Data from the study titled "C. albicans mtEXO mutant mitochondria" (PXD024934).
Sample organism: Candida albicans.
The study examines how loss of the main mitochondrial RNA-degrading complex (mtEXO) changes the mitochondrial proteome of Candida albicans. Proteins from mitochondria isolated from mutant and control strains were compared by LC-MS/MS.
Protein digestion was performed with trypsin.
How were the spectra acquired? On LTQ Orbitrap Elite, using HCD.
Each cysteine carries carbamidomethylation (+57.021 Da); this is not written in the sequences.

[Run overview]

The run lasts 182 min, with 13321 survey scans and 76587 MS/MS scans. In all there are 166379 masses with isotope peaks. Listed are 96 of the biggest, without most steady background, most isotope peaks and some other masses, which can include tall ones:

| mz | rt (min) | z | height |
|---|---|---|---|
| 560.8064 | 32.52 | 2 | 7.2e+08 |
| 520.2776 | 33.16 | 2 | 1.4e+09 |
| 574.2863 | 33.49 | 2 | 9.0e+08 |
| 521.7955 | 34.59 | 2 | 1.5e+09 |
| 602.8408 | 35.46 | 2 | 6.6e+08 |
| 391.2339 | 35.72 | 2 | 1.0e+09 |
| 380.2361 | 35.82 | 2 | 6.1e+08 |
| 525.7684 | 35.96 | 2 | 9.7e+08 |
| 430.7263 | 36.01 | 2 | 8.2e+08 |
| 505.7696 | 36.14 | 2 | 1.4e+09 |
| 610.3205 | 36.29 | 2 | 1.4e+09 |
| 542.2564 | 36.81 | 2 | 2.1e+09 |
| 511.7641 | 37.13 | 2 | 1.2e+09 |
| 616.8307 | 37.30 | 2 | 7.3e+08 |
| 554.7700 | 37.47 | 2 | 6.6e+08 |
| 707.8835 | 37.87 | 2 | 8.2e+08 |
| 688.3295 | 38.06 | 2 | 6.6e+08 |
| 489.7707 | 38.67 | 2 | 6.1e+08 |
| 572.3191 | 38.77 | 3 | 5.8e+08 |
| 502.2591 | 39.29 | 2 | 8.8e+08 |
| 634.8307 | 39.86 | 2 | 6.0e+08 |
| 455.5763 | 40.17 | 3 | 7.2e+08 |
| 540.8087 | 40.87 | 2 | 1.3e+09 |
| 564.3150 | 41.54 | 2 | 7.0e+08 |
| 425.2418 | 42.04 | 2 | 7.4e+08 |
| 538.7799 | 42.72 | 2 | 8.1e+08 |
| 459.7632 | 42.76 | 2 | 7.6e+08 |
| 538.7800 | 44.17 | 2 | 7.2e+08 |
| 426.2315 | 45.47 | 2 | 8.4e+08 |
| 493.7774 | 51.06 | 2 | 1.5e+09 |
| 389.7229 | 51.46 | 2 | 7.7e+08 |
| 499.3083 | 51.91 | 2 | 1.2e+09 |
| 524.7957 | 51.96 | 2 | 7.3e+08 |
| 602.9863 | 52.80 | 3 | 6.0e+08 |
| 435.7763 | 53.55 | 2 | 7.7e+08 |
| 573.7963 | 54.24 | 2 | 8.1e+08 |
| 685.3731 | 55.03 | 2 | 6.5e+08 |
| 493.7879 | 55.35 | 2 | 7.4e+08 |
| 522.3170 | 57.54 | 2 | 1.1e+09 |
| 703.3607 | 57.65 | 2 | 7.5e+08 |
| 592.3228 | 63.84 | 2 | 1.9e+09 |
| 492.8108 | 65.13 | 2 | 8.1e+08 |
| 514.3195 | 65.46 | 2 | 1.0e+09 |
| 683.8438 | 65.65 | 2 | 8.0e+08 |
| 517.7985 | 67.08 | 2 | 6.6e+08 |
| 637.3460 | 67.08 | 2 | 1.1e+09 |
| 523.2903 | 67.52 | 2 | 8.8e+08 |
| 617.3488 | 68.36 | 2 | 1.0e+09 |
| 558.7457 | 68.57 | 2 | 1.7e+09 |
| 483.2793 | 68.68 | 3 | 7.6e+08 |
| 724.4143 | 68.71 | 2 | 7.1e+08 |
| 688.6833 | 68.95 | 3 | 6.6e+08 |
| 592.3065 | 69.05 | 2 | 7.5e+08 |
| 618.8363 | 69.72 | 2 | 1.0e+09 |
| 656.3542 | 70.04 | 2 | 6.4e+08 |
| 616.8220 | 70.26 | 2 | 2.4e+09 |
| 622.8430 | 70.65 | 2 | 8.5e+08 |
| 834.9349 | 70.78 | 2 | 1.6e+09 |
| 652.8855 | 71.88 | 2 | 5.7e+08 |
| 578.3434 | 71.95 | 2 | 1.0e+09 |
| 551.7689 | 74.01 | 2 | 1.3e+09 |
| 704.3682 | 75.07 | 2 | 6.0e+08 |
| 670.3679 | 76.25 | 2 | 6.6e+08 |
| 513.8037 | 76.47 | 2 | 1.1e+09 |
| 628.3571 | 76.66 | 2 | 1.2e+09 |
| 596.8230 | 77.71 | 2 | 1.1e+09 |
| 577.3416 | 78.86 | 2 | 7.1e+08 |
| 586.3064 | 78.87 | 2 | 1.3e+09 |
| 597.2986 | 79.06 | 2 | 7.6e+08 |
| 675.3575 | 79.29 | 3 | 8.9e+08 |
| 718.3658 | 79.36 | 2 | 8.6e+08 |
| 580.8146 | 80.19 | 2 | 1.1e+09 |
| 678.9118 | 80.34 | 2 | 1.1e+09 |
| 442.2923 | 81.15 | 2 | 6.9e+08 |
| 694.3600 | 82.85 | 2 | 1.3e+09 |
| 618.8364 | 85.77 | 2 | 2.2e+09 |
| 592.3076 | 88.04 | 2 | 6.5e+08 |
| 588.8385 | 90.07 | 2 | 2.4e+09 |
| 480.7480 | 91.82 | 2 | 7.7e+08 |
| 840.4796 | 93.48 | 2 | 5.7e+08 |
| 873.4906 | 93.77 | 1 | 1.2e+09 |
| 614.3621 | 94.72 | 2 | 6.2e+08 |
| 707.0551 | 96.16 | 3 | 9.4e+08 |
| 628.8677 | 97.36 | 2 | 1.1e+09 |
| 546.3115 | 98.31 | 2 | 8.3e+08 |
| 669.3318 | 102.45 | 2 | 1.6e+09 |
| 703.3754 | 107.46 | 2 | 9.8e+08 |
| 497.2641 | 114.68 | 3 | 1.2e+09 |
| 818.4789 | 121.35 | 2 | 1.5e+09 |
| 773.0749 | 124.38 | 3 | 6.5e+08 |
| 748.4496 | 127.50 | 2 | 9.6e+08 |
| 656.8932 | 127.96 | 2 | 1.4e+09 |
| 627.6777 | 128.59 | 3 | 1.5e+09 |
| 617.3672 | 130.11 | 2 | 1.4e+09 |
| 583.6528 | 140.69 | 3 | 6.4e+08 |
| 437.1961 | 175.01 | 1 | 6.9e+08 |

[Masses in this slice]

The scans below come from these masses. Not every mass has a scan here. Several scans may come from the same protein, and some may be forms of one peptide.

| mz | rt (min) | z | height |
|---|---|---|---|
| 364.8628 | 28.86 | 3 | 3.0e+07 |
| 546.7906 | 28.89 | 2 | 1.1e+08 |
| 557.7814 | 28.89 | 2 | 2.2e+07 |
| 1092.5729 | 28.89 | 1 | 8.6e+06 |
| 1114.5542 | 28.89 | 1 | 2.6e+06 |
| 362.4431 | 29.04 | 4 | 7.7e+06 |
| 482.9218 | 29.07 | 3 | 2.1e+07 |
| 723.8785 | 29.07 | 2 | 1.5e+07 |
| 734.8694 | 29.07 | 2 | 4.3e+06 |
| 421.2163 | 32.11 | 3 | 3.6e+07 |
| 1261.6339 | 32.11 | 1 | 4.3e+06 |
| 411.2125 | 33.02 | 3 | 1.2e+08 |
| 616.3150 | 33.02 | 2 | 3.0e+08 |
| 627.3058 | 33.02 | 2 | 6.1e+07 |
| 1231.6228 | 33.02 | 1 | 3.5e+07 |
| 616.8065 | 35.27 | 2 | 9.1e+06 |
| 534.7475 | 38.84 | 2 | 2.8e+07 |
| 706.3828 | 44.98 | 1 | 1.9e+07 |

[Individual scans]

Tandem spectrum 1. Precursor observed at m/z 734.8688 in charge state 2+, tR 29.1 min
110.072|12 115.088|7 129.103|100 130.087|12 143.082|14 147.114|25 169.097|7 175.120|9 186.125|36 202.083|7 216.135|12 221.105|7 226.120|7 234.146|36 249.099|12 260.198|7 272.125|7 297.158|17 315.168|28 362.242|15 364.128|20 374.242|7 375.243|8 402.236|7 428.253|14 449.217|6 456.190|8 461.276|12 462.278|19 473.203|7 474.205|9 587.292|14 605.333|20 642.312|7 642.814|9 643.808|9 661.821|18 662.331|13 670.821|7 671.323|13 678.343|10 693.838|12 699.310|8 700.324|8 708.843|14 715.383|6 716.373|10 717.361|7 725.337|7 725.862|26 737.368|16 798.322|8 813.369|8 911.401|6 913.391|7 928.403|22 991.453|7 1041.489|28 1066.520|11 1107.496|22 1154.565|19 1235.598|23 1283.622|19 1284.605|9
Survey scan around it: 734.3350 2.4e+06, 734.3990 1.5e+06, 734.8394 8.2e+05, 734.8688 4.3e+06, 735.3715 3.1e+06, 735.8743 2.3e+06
Likeliest peptide: GKELLDEANDKSK plus a sodium ion in place of a proton (+21.982 Da), site not determined
Estimated probability: 90%
Protein: Mitochondrial outer membrane protein OM14 C-terminal domain-containing protein (CAALFM_C101490WA, Q5A8Z9)
Fragment annotation: y1-H2O at 129.103; y1-NH3 at 130.087; y1 at 147.114; b2-NH3 at 169.097; b2 at 186.125; y2-H2O at 216.135; y2 at 234.146; b3-H2O at 297.158; b3 at 315.168; y3 at 362.242; b4 at 428.253; y8-NH3++ at 456.190; y11++ at 642.312; y11++ 13C at 642.814; b12++ at 661.821; b6 at 678.343; precursor-H2O++ at 725.862; y8 at 928.403; y9 at 1041.489; b10 at 1107.496; y10 at 1154.565; b11 at 1235.598; y11 at 1283.622

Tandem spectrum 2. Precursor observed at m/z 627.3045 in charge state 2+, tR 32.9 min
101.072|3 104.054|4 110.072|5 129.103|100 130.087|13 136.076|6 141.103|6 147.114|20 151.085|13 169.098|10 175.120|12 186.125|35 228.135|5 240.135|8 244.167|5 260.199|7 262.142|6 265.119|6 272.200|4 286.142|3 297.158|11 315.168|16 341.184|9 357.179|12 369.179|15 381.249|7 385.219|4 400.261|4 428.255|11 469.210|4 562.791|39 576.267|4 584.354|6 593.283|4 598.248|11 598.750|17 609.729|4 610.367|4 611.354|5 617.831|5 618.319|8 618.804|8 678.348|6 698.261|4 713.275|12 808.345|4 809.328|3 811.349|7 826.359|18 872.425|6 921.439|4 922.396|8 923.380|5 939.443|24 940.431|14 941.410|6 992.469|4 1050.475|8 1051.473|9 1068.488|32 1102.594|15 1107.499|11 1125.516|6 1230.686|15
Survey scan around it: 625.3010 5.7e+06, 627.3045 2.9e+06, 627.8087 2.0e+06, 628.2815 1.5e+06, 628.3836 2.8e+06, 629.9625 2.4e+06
Against scan 1, the neutral mass is about 215.13 Da lighter. Recurring here: scan 1's b2, b3, b4, b6, b10 and y1. Moved by the same mass: scan 1's y8 to 713.275 (y6 here), y9 to 826.359 (y7 here), y10 to 939.443 (y8 here), y11 to 1068.488 (y9 here).
Likeliest peptide: GKELLDEANDK + a sodium ion in place of a proton (+21.982 Da) (site open)
Estimated probability: 90%
Protein: Mitochondrial outer membrane protein OM14 C-terminal domain-containing protein (CAALFM_C101490WA, Q5A8Z9)
Fragment annotation: y1-H2O at 129.103; y1-NH3 at 130.087; y1 at 147.114; b2-NH3 at 169.098; b2 at 186.125; y2 at 262.142; b3-H2O at 297.158; b3 at 315.168; b4 at 428.255; y5 at 576.267; b6 at 678.348; y6 at 713.275; y7-H2O at 808.345; y7-NH3 at 809.328; y7 at 826.359; y8-H2O at 921.439; y8 at 939.443; b9 at 992.469; y9-H2O at 1050.475; y9-H2O 13C at 1051.473; y9 at 1068.488; b10 at 1107.499

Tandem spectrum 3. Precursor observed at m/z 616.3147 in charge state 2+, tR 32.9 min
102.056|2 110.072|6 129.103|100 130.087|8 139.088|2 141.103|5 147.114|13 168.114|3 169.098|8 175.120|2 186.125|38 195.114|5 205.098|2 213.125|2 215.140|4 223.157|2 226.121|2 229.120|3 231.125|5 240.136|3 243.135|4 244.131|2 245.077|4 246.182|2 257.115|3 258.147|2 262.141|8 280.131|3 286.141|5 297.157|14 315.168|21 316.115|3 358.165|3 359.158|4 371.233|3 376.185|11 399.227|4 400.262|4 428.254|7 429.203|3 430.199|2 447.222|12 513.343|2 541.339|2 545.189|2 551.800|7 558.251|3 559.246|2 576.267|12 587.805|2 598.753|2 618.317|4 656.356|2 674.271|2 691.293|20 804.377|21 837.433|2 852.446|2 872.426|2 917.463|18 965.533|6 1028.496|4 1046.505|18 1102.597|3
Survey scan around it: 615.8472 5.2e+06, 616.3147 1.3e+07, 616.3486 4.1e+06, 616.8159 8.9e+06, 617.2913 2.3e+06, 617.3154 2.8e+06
Against scan 2, the neutral mass is about 21.98 Da lighter. Shared peaks include scan 2's b2, b3, b4, y1, y2 and y5. Shifted by that mass: scan 2's y6 to 691.293, y7 to 804.377, y8 to 917.463, y9 to 1046.505.
Likeliest peptide: GKELLDEANDK
Estimated probability: 99%
Protein: Mitochondrial outer membrane protein OM14 C-terminal domain-containing protein (CAALFM_C101490WA, Q5A8Z9)
Fragment annotation: imm. E at 102.056; y1-H2O at 129.103; y1-NH3 at 130.087; y1 at 147.114; b2-H2O at 168.114; b2-NH3 at 169.098; b2 at 186.125; internal EL-CO at 215.140; internal LD at 229.120; internal KE-H2O at 240.136; internal EL at 243.135; y2-H2O at 244.131; internal DE at 245.077; internal KE at 258.147; y2 at 262.141; b3-H2O at 297.157; b3 at 315.168; internal DEA at 316.115; internal LDE at 358.165; y3-NH3 at 359.158; internal KEL at 371.233; y3 at 376.185; b4 at 428.254; internal LDEA at 429.203; y4-NH3 at 430.199; y4 at 447.222; a5 at 513.343; b5 at 541.339; y5-H2O at 558.251; y5 at 576.267; y10++ at 587.805; y6-NH3 at 674.271; y6 at 691.293; y7 at 804.377; y8 at 917.463; y9-H2O at 1028.496; y9 at 1046.505

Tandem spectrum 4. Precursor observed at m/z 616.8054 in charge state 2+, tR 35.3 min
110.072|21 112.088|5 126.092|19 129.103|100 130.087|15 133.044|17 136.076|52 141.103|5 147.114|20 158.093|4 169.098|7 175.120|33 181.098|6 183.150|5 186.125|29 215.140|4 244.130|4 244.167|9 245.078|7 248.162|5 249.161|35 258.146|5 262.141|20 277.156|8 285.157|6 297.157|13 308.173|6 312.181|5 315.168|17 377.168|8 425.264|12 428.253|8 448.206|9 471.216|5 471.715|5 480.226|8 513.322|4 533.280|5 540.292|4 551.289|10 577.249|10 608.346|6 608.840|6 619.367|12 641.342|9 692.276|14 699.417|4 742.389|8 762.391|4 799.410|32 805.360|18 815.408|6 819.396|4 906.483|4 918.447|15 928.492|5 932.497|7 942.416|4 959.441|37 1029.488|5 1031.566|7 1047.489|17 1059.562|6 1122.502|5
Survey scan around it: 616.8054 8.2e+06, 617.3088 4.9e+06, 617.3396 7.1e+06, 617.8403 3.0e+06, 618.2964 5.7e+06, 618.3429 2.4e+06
Compared with scan 3, the neutral mass is about 0.98 Da heavier. Recurring here: scan 3's b2, b3, b4, y1 and y2. Shifted by that mass: scan 3's y3 to 377.168, y4 to 448.206, y5 to 577.249, y6 to 692.276, y7 to 805.360.
Likeliest peptide: GKELLDEAN(+0.98)DK
Estimated probability: 99%
Protein: Mitochondrial outer membrane protein OM14 C-terminal domain-containing protein (CAALFM_C101490WA, Q5A8Z9)
Fragment annotation: y1-H2O at 129.103; y1-NH3 at 130.087; y1 at 147.114; b2-NH3 at 169.098; b2 at 186.125; y2-H2O at 244.130; y2 at 262.141; b3-H2O at 297.157; b3 at 315.168; y3 at 377.168; b4 at 428.253; y4 at 448.206; y5 at 577.249; y6 at 692.276; y7 at 805.360; y8 at 918.447; y9-H2O at 1029.488; y9 at 1047.489

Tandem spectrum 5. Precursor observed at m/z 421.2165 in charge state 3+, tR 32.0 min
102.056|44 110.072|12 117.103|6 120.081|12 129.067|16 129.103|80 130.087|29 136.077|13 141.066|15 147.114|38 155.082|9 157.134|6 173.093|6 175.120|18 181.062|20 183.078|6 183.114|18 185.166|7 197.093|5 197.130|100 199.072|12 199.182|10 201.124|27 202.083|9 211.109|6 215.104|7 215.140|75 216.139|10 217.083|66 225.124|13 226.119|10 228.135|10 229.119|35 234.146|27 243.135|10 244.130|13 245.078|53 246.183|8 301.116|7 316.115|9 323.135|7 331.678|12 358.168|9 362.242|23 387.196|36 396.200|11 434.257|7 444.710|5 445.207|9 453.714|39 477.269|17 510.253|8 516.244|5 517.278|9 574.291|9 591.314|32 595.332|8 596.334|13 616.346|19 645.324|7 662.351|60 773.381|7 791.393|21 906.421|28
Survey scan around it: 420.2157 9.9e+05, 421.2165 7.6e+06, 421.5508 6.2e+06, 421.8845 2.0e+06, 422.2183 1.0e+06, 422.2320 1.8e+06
Against scan 1, the neutral mass is about 207.10 Da lighter. Shared peaks include scan 1's y1, y2 and y3.
Likeliest peptide: ELLDEANDKSK
Estimated probability: 99%
Protein: Mitochondrial outer membrane protein OM14 C-terminal domain-containing protein (CAALFM_C101490WA, Q5A8Z9)
Fragment annotation: a1 at 102.056; y1-H2O at 129.103; y1-NH3 at 130.087; y1 at 147.114; internal LD-CO at 201.124; a2 at 215.140; internal DE-CO at 217.083; b2-H2O at 225.124; internal LD at 229.119; y2 at 234.146; b2 at 243.135; internal DK at 244.130; internal DE at 245.078; internal AND at 301.116; internal DEA at 316.115; y6++ at 331.678; y3 at 362.242; y7-H2O++ at 387.196; y7++ at 396.200; y8-H2O++ at 444.710; internal NDKS at 445.207; y8++ at 453.714; y4 at 477.269; y9++ at 510.253; y5-NH3 at 574.291; y5 at 591.314; y6-NH3 at 645.324; y6 at 662.351; y7-H2O at 773.381; y7 at 791.393; y8 at 906.421

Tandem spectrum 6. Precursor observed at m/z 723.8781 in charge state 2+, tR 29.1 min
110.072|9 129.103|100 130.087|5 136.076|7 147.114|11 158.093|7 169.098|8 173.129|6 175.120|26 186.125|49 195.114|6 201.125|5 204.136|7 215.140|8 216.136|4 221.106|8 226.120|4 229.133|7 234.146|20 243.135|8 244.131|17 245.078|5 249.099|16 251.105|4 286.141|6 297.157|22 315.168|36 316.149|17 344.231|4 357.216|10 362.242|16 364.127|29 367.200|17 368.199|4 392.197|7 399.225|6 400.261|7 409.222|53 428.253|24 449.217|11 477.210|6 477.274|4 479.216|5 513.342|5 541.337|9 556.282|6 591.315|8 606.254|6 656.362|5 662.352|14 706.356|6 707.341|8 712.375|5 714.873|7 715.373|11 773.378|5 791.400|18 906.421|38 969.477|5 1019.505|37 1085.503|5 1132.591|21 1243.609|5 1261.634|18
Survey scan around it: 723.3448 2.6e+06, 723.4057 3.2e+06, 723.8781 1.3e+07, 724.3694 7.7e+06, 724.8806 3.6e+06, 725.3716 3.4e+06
Relative to scan 1, the neutral mass is about 21.98 Da lighter. Shared peaks include that scan's b2, b3, b4, y1, y2 and y3. Shifted by that mass: scan 1's b6 to 656.362, y8 to 906.421, y9 to 1019.505, y10 to 1132.591, y11 to 1261.634.
Likeliest peptide: GKELLDEANDKSK
Estimated probability: 99%
Protein: Mitochondrial outer membrane protein OM14 C-terminal domain-containing protein (CAALFM_C101490WA, Q5A8Z9)
Fragment annotation: y1-H2O at 129.103; y1-NH3 at 130.087; y1 at 147.114; b2-NH3 at 169.098; b2 at 186.125; internal EL-CO at 215.140; y2-H2O at 216.136; y2 at 234.146; internal EL at 243.135; internal DK at 244.131; internal DE at 245.078; b3-H2O at 297.157; b3 at 315.168; y3-H2O at 344.231; y3 at 362.242; a4 at 400.261; b4 at 428.253; y4 at 477.274; a5 at 513.342; b5 at 541.337; y5 at 591.315; b6 at 656.362; y6 at 662.352; precursor-H2O++ at 714.873; precursor-NH3++ at 715.373; y7-H2O at 773.378; y7 at 791.400; y8 at 906.421; y9 at 1019.505; y10 at 1132.591; y11 at 1261.634

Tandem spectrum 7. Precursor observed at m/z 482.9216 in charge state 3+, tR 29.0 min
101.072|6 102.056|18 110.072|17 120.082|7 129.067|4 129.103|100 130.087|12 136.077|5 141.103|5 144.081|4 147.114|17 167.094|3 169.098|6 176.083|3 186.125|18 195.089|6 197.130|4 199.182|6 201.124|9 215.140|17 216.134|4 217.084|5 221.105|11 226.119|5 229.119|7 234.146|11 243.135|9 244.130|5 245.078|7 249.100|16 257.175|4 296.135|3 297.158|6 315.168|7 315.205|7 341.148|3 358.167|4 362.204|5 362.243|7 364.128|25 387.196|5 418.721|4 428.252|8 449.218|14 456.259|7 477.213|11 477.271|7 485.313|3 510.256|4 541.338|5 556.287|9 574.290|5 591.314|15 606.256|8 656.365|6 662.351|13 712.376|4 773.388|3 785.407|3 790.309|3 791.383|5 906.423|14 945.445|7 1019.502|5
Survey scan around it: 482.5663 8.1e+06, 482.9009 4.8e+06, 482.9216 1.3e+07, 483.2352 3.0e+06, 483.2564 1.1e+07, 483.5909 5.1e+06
The same neutral mass as scan 6, at another charge and at about the same time. Shared peaks include scan 6's y1, y2, y3, y4, y5, y6, y8 and y9.
Likeliest peptide: GKELLDEANDKSK
Estimated probability: 99%
Protein: Mitochondrial outer membrane protein OM14 C-terminal domain-containing protein (CAALFM_C101490WA, Q5A8Z9)
Fragment annotation: imm. E at 102.056; y1-H2O at 129.103; y1-NH3 at 130.087; y1 at 147.114; b2-NH3 at 169.098; b2 at 186.125; y2-H2O at 216.134; y2 at 234.146; b3-H2O at 297.158; b3 at 315.168; y3 at 362.243; y7-H2O++ at 387.196; b4 at 428.252; y4 at 477.271; y9++ at 510.256; b5 at 541.338; y5-NH3 at 574.290; y5 at 591.314; b6 at 656.365; y6 at 662.351; y7-H2O at 773.388; b7 at 785.407; y8 at 906.423; y9 at 1019.502

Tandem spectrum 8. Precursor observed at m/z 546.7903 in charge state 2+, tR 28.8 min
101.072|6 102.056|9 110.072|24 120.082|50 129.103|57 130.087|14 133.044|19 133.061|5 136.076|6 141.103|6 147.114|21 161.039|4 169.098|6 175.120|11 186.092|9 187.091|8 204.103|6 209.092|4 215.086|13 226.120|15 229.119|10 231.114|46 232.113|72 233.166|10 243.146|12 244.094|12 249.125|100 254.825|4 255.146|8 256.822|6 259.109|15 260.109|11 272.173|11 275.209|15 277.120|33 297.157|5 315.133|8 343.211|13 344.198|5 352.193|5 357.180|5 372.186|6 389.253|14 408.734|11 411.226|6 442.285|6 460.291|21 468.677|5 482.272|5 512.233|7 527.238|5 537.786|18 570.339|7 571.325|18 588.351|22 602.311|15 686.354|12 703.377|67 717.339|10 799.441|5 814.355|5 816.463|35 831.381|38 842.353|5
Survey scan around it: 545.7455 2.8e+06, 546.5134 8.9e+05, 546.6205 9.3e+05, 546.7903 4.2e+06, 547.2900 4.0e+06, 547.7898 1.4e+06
Likeliest peptide: EFIDQANKK
Estimated probability: 99%
Protein: Mitochondrial outer membrane protein OM14 C-terminal domain-containing protein (CAALFM_C101490WA, Q5A8Z9)
Fragment annotation: imm. Q at 101.072; a1 at 102.056; imm. F at 120.082; y1-H2O at 129.103; y1-NH3 at 130.087; y1 at 147.114; internal ID at 229.119; internal NK at 243.146; internal DQ at 244.094; a2 at 249.125; b2-H2O at 259.109; y2 at 275.209; b2 at 277.120; internal DQA at 315.133; y6++ at 352.193; internal IDQ at 357.180; y3 at 389.253; y7++ at 408.734; y4 at 460.291; y8++ at 482.272; precursor-H2O++ at 537.786; y5-NH3 at 571.325; y5 at 588.351; y6-NH3 at 686.354; y6 at 703.377; y7-NH3 at 799.441; y7 at 816.463

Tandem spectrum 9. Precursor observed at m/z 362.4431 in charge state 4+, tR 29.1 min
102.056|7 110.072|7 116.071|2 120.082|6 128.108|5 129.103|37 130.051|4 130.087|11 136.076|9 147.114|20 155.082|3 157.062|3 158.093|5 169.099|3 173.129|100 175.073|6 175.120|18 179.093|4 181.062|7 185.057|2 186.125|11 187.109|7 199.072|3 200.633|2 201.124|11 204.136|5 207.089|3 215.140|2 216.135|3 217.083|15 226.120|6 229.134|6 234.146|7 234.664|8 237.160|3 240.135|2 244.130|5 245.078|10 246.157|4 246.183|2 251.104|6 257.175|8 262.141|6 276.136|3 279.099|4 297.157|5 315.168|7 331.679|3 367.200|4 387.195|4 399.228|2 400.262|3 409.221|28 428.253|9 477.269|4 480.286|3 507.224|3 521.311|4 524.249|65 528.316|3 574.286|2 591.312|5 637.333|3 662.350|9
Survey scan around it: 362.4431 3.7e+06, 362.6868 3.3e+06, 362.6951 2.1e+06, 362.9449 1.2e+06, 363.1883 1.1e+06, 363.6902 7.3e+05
Same neutral mass as scan 7, at another charge and at about the same time. Recurring here: scan 7's b2, b3, b4, y1, y2, y4, y5 and y6.
Likeliest peptide: GKELLDEANDKSK
Estimated probability: 99%
Protein: Mitochondrial outer membrane protein OM14 C-terminal domain-containing protein (CAALFM_C101490WA, Q5A8Z9)
Fragment annotation: imm. E at 102.056; y1-H2O at 129.103; y1-NH3 at 130.087; y1 at 147.114; b2-NH3 at 169.099; b2 at 186.125; y2-H2O at 216.135; y2 at 234.146; b3-H2O at 297.157; b3 at 315.168; y6++ at 331.679; y7-H2O++ at 387.195; b4 at 428.253; y4 at 477.269; y5-NH3 at 574.286; y5 at 591.312; y6 at 662.350

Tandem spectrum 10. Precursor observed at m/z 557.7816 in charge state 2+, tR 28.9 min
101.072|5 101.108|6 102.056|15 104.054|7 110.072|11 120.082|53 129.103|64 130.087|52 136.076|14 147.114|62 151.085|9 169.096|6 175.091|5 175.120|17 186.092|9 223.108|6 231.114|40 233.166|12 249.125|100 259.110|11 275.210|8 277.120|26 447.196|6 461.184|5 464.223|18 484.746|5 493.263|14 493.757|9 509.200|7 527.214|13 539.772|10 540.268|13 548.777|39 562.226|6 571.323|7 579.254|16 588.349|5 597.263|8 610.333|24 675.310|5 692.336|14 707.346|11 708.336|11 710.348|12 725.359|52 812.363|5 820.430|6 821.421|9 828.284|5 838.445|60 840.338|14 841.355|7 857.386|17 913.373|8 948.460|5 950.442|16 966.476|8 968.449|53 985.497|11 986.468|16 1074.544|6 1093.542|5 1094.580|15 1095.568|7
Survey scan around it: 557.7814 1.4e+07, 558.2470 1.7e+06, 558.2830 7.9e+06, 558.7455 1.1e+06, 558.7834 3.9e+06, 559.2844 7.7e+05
Compared with scan 8, this peptide measures about 21.98 Da heavier. The peaks in common include scan 8's b2, y1, y2 and y5. Shifted by that mass, divided by the ion's charge: scan 8's y6 to 725.359, y7 to 838.445, y8++ to 493.263.
Likeliest peptide: EFIDQANKK with a sodium ion in place of a proton (+21.982 Da); the site is not settled
Estimated probability: 90%
Protein: Mitochondrial outer membrane protein OM14 C-terminal domain-containing protein (CAALFM_C101490WA, Q5A8Z9)
Fragment annotation: imm. Q at 101.072; imm. K at 101.108; a1 at 102.056; imm. F at 120.082; y1-H2O at 129.103; y1-NH3 at 130.087; y1 at 147.114; a2 at 249.125; b2-H2O at 259.110; y2 at 275.210; b2 at 277.120; y8-NH3++ at 484.746; y8++ at 493.263; b4-H2O at 509.200; b4 at 527.214; precursor-H2O++ at 548.777; y5-NH3 at 571.323; y5 at 588.349; y6-H2O at 707.346; y6-NH3 at 708.336; y6 at 725.359; y7-H2O at 820.430; y7-NH3 at 821.421; y7 at 838.445; b8-H2O at 950.442; b8 at 968.449

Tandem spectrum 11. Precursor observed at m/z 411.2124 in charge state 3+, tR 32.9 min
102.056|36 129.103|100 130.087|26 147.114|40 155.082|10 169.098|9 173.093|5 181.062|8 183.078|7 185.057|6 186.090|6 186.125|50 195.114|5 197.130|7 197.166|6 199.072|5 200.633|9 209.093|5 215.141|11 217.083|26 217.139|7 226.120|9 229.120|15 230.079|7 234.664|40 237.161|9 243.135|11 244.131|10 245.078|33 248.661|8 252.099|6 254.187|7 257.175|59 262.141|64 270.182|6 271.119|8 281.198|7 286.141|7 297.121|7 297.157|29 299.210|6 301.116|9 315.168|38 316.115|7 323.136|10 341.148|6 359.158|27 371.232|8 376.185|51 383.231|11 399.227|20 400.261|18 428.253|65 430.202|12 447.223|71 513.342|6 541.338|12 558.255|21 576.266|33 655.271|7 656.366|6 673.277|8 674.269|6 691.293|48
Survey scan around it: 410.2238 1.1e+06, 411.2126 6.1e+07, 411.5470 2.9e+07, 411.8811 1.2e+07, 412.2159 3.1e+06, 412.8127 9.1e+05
The same neutral mass as scan 3, at another charge and at about the same time. The peaks in common include scan 3's b4, b5, y1, y2, y3, y4, y5 and y6.
Likeliest peptide: GKELLDEANDK
Estimated probability: 99%
Protein: Mitochondrial outer membrane protein OM14 C-terminal domain-containing protein (CAALFM_C101490WA, Q5A8Z9)
Fragment annotation: imm. E at 102.056; y1-H2O at 129.103; y1-NH3 at 130.087; y1 at 147.114; b2-NH3 at 169.098; internal AN at 186.090; b2 at 186.125; internal EL-CO at 215.141; internal DE-CO at 217.083; internal LD at 229.120; internal ND at 230.079; internal EL at 243.135; y2-H2O at 244.131; internal DE at 245.078; y2 at 262.141; b3-H2O at 297.157; internal AND at 301.116; b3 at 315.168; internal DEA at 316.115; y3-NH3 at 359.158; internal KEL at 371.232; y3 at 376.185; a4 at 400.261; b4 at 428.253; y4 at 447.223; a5 at 513.342; b5 at 541.338; y5-H2O at 558.255; y5 at 576.266; b6 at 656.366; y6-H2O at 673.277; y6-NH3 at 674.269; y6 at 691.293

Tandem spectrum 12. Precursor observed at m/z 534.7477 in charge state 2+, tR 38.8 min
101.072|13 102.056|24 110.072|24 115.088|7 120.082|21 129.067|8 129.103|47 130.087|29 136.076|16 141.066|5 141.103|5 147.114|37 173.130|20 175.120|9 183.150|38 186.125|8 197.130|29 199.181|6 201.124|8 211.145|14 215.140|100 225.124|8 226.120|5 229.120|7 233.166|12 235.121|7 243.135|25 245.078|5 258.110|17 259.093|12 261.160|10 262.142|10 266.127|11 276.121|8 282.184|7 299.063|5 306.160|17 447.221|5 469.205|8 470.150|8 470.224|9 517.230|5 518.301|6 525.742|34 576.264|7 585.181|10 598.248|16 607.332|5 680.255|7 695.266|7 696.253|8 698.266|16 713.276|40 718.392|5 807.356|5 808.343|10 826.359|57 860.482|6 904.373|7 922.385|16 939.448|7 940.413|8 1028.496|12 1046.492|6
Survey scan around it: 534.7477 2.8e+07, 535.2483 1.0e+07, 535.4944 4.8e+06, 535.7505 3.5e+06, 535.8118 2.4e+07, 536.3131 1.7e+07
Against scan 2, the neutral mass is about 185.11 Da lighter. The peaks in common include scan 2's y1, y2, y5, y6, y7 and y8. Moved by the same mass: scan 2's b4 to 243.135 (b2 here), b9 to 807.356 (b7 here), b10 to 922.385 (b8 here).
Likeliest peptide: ELLDEANDK + a sodium ion in place of a proton (+21.982 Da) (site open)
Estimated probability: 90%
Protein: Mitochondrial outer membrane protein OM14 C-terminal domain-containing protein (CAALFM_C101490WA, Q5A8Z9)
Fragment annotation: a1 at 102.056; y1-H2O at 129.103; y1-NH3 at 130.087; y1 at 147.114; a2 at 215.140; b2-H2O at 225.124; b2 at 243.135; y2 at 262.142; y4 at 447.221; y8++ at 470.224; precursor-H2O++ at 525.742; y5 at 576.264; y6-H2O at 695.266; y6-NH3 at 696.253; y6 at 713.276; b7 at 807.356; y7-H2O at 808.343; y7 at 826.359; b8-H2O at 904.373; b8 at 922.385; y8 at 939.448

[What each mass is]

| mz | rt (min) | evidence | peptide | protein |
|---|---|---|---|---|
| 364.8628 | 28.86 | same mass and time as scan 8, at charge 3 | EFIDQANKK | Mitochondrial outer membrane protein OM14 C-terminal domain-containing protein (Q5A8Z9) |
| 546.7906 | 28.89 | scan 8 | EFIDQANKK | Mitochondrial outer membrane protein OM14 C-terminal domain-containing protein (Q5A8Z9) |
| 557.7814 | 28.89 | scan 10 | EFIDQANKK with a sodium ion in place of a proton (+21.982 Da) (unlocalised) | Mitochondrial outer membrane protein OM14 C-terminal domain-containing protein (Q5A8Z9) |
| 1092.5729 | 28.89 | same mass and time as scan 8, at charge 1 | EFIDQANKK | Mitochondrial outer membrane protein OM14 C-terminal domain-containing protein (Q5A8Z9) |
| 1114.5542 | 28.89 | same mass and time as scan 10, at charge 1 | EFIDQANKK with a sodium ion in place of a proton (+21.982 Da); the site is not settled | Mitochondrial outer membrane protein OM14 C-terminal domain-containing protein (Q5A8Z9) |
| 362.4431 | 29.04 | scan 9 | GKELLDEANDKSK | Mitochondrial outer membrane protein OM14 C-terminal domain-containing protein (Q5A8Z9) |
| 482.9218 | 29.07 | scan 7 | GKELLDEANDKSK | Mitochondrial outer membrane protein OM14 C-terminal domain-containing protein (Q5A8Z9) |
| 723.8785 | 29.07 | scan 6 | GKELLDEANDKSK | Mitochondrial outer membrane protein OM14 C-terminal domain-containing protein (Q5A8Z9) |
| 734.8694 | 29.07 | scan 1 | GKELLDEANDKSK + a sodium ion in place of a proton (+21.982 Da) (site open) | Mitochondrial outer membrane protein OM14 C-terminal domain-containing protein (Q5A8Z9) |
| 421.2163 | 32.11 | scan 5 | ELLDEANDKSK | Mitochondrial outer membrane protein OM14 C-terminal domain-containing protein (Q5A8Z9) |
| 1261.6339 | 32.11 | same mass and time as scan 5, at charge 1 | ELLDEANDKSK | Mitochondrial outer membrane protein OM14 C-terminal domain-containing protein (Q5A8Z9) |
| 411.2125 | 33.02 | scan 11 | GKELLDEANDK | Mitochondrial outer membrane protein OM14 C-terminal domain-containing protein (Q5A8Z9) |
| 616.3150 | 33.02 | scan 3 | GKELLDEANDK | Mitochondrial outer membrane protein OM14 C-terminal domain-containing protein (Q5A8Z9) |
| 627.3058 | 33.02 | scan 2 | GKELLDEANDK and a sodium ion in place of a proton (+21.982 Da), position not fixed by the fragments | Mitochondrial outer membrane protein OM14 C-terminal domain-containing protein (Q5A8Z9) |
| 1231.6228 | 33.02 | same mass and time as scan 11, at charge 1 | GKELLDEANDK | Mitochondrial outer membrane protein OM14 C-terminal domain-containing protein (Q5A8Z9) |
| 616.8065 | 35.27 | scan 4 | GKELLDEAN(+0.98)DK | Mitochondrial outer membrane protein OM14 C-terminal domain-containing protein (Q5A8Z9) |
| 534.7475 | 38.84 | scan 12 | ELLDEANDK with a sodium ion in place of a proton (+21.982 Da); the site is not settled | Mitochondrial outer membrane protein OM14 C-terminal domain-containing protein (Q5A8Z9) |
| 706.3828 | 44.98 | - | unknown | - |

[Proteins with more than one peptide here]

- Scans 1, 2, 3, 4, 5, 6, 7, 8, 9, 10, 11 and 12: 5 peptides of Mitochondrial outer membrane protein OM14 C-terminal domain-containing protein (CAALFM_C101490WA, Q5A8Z9). These scans cover residues 50-71 of its 200 residues.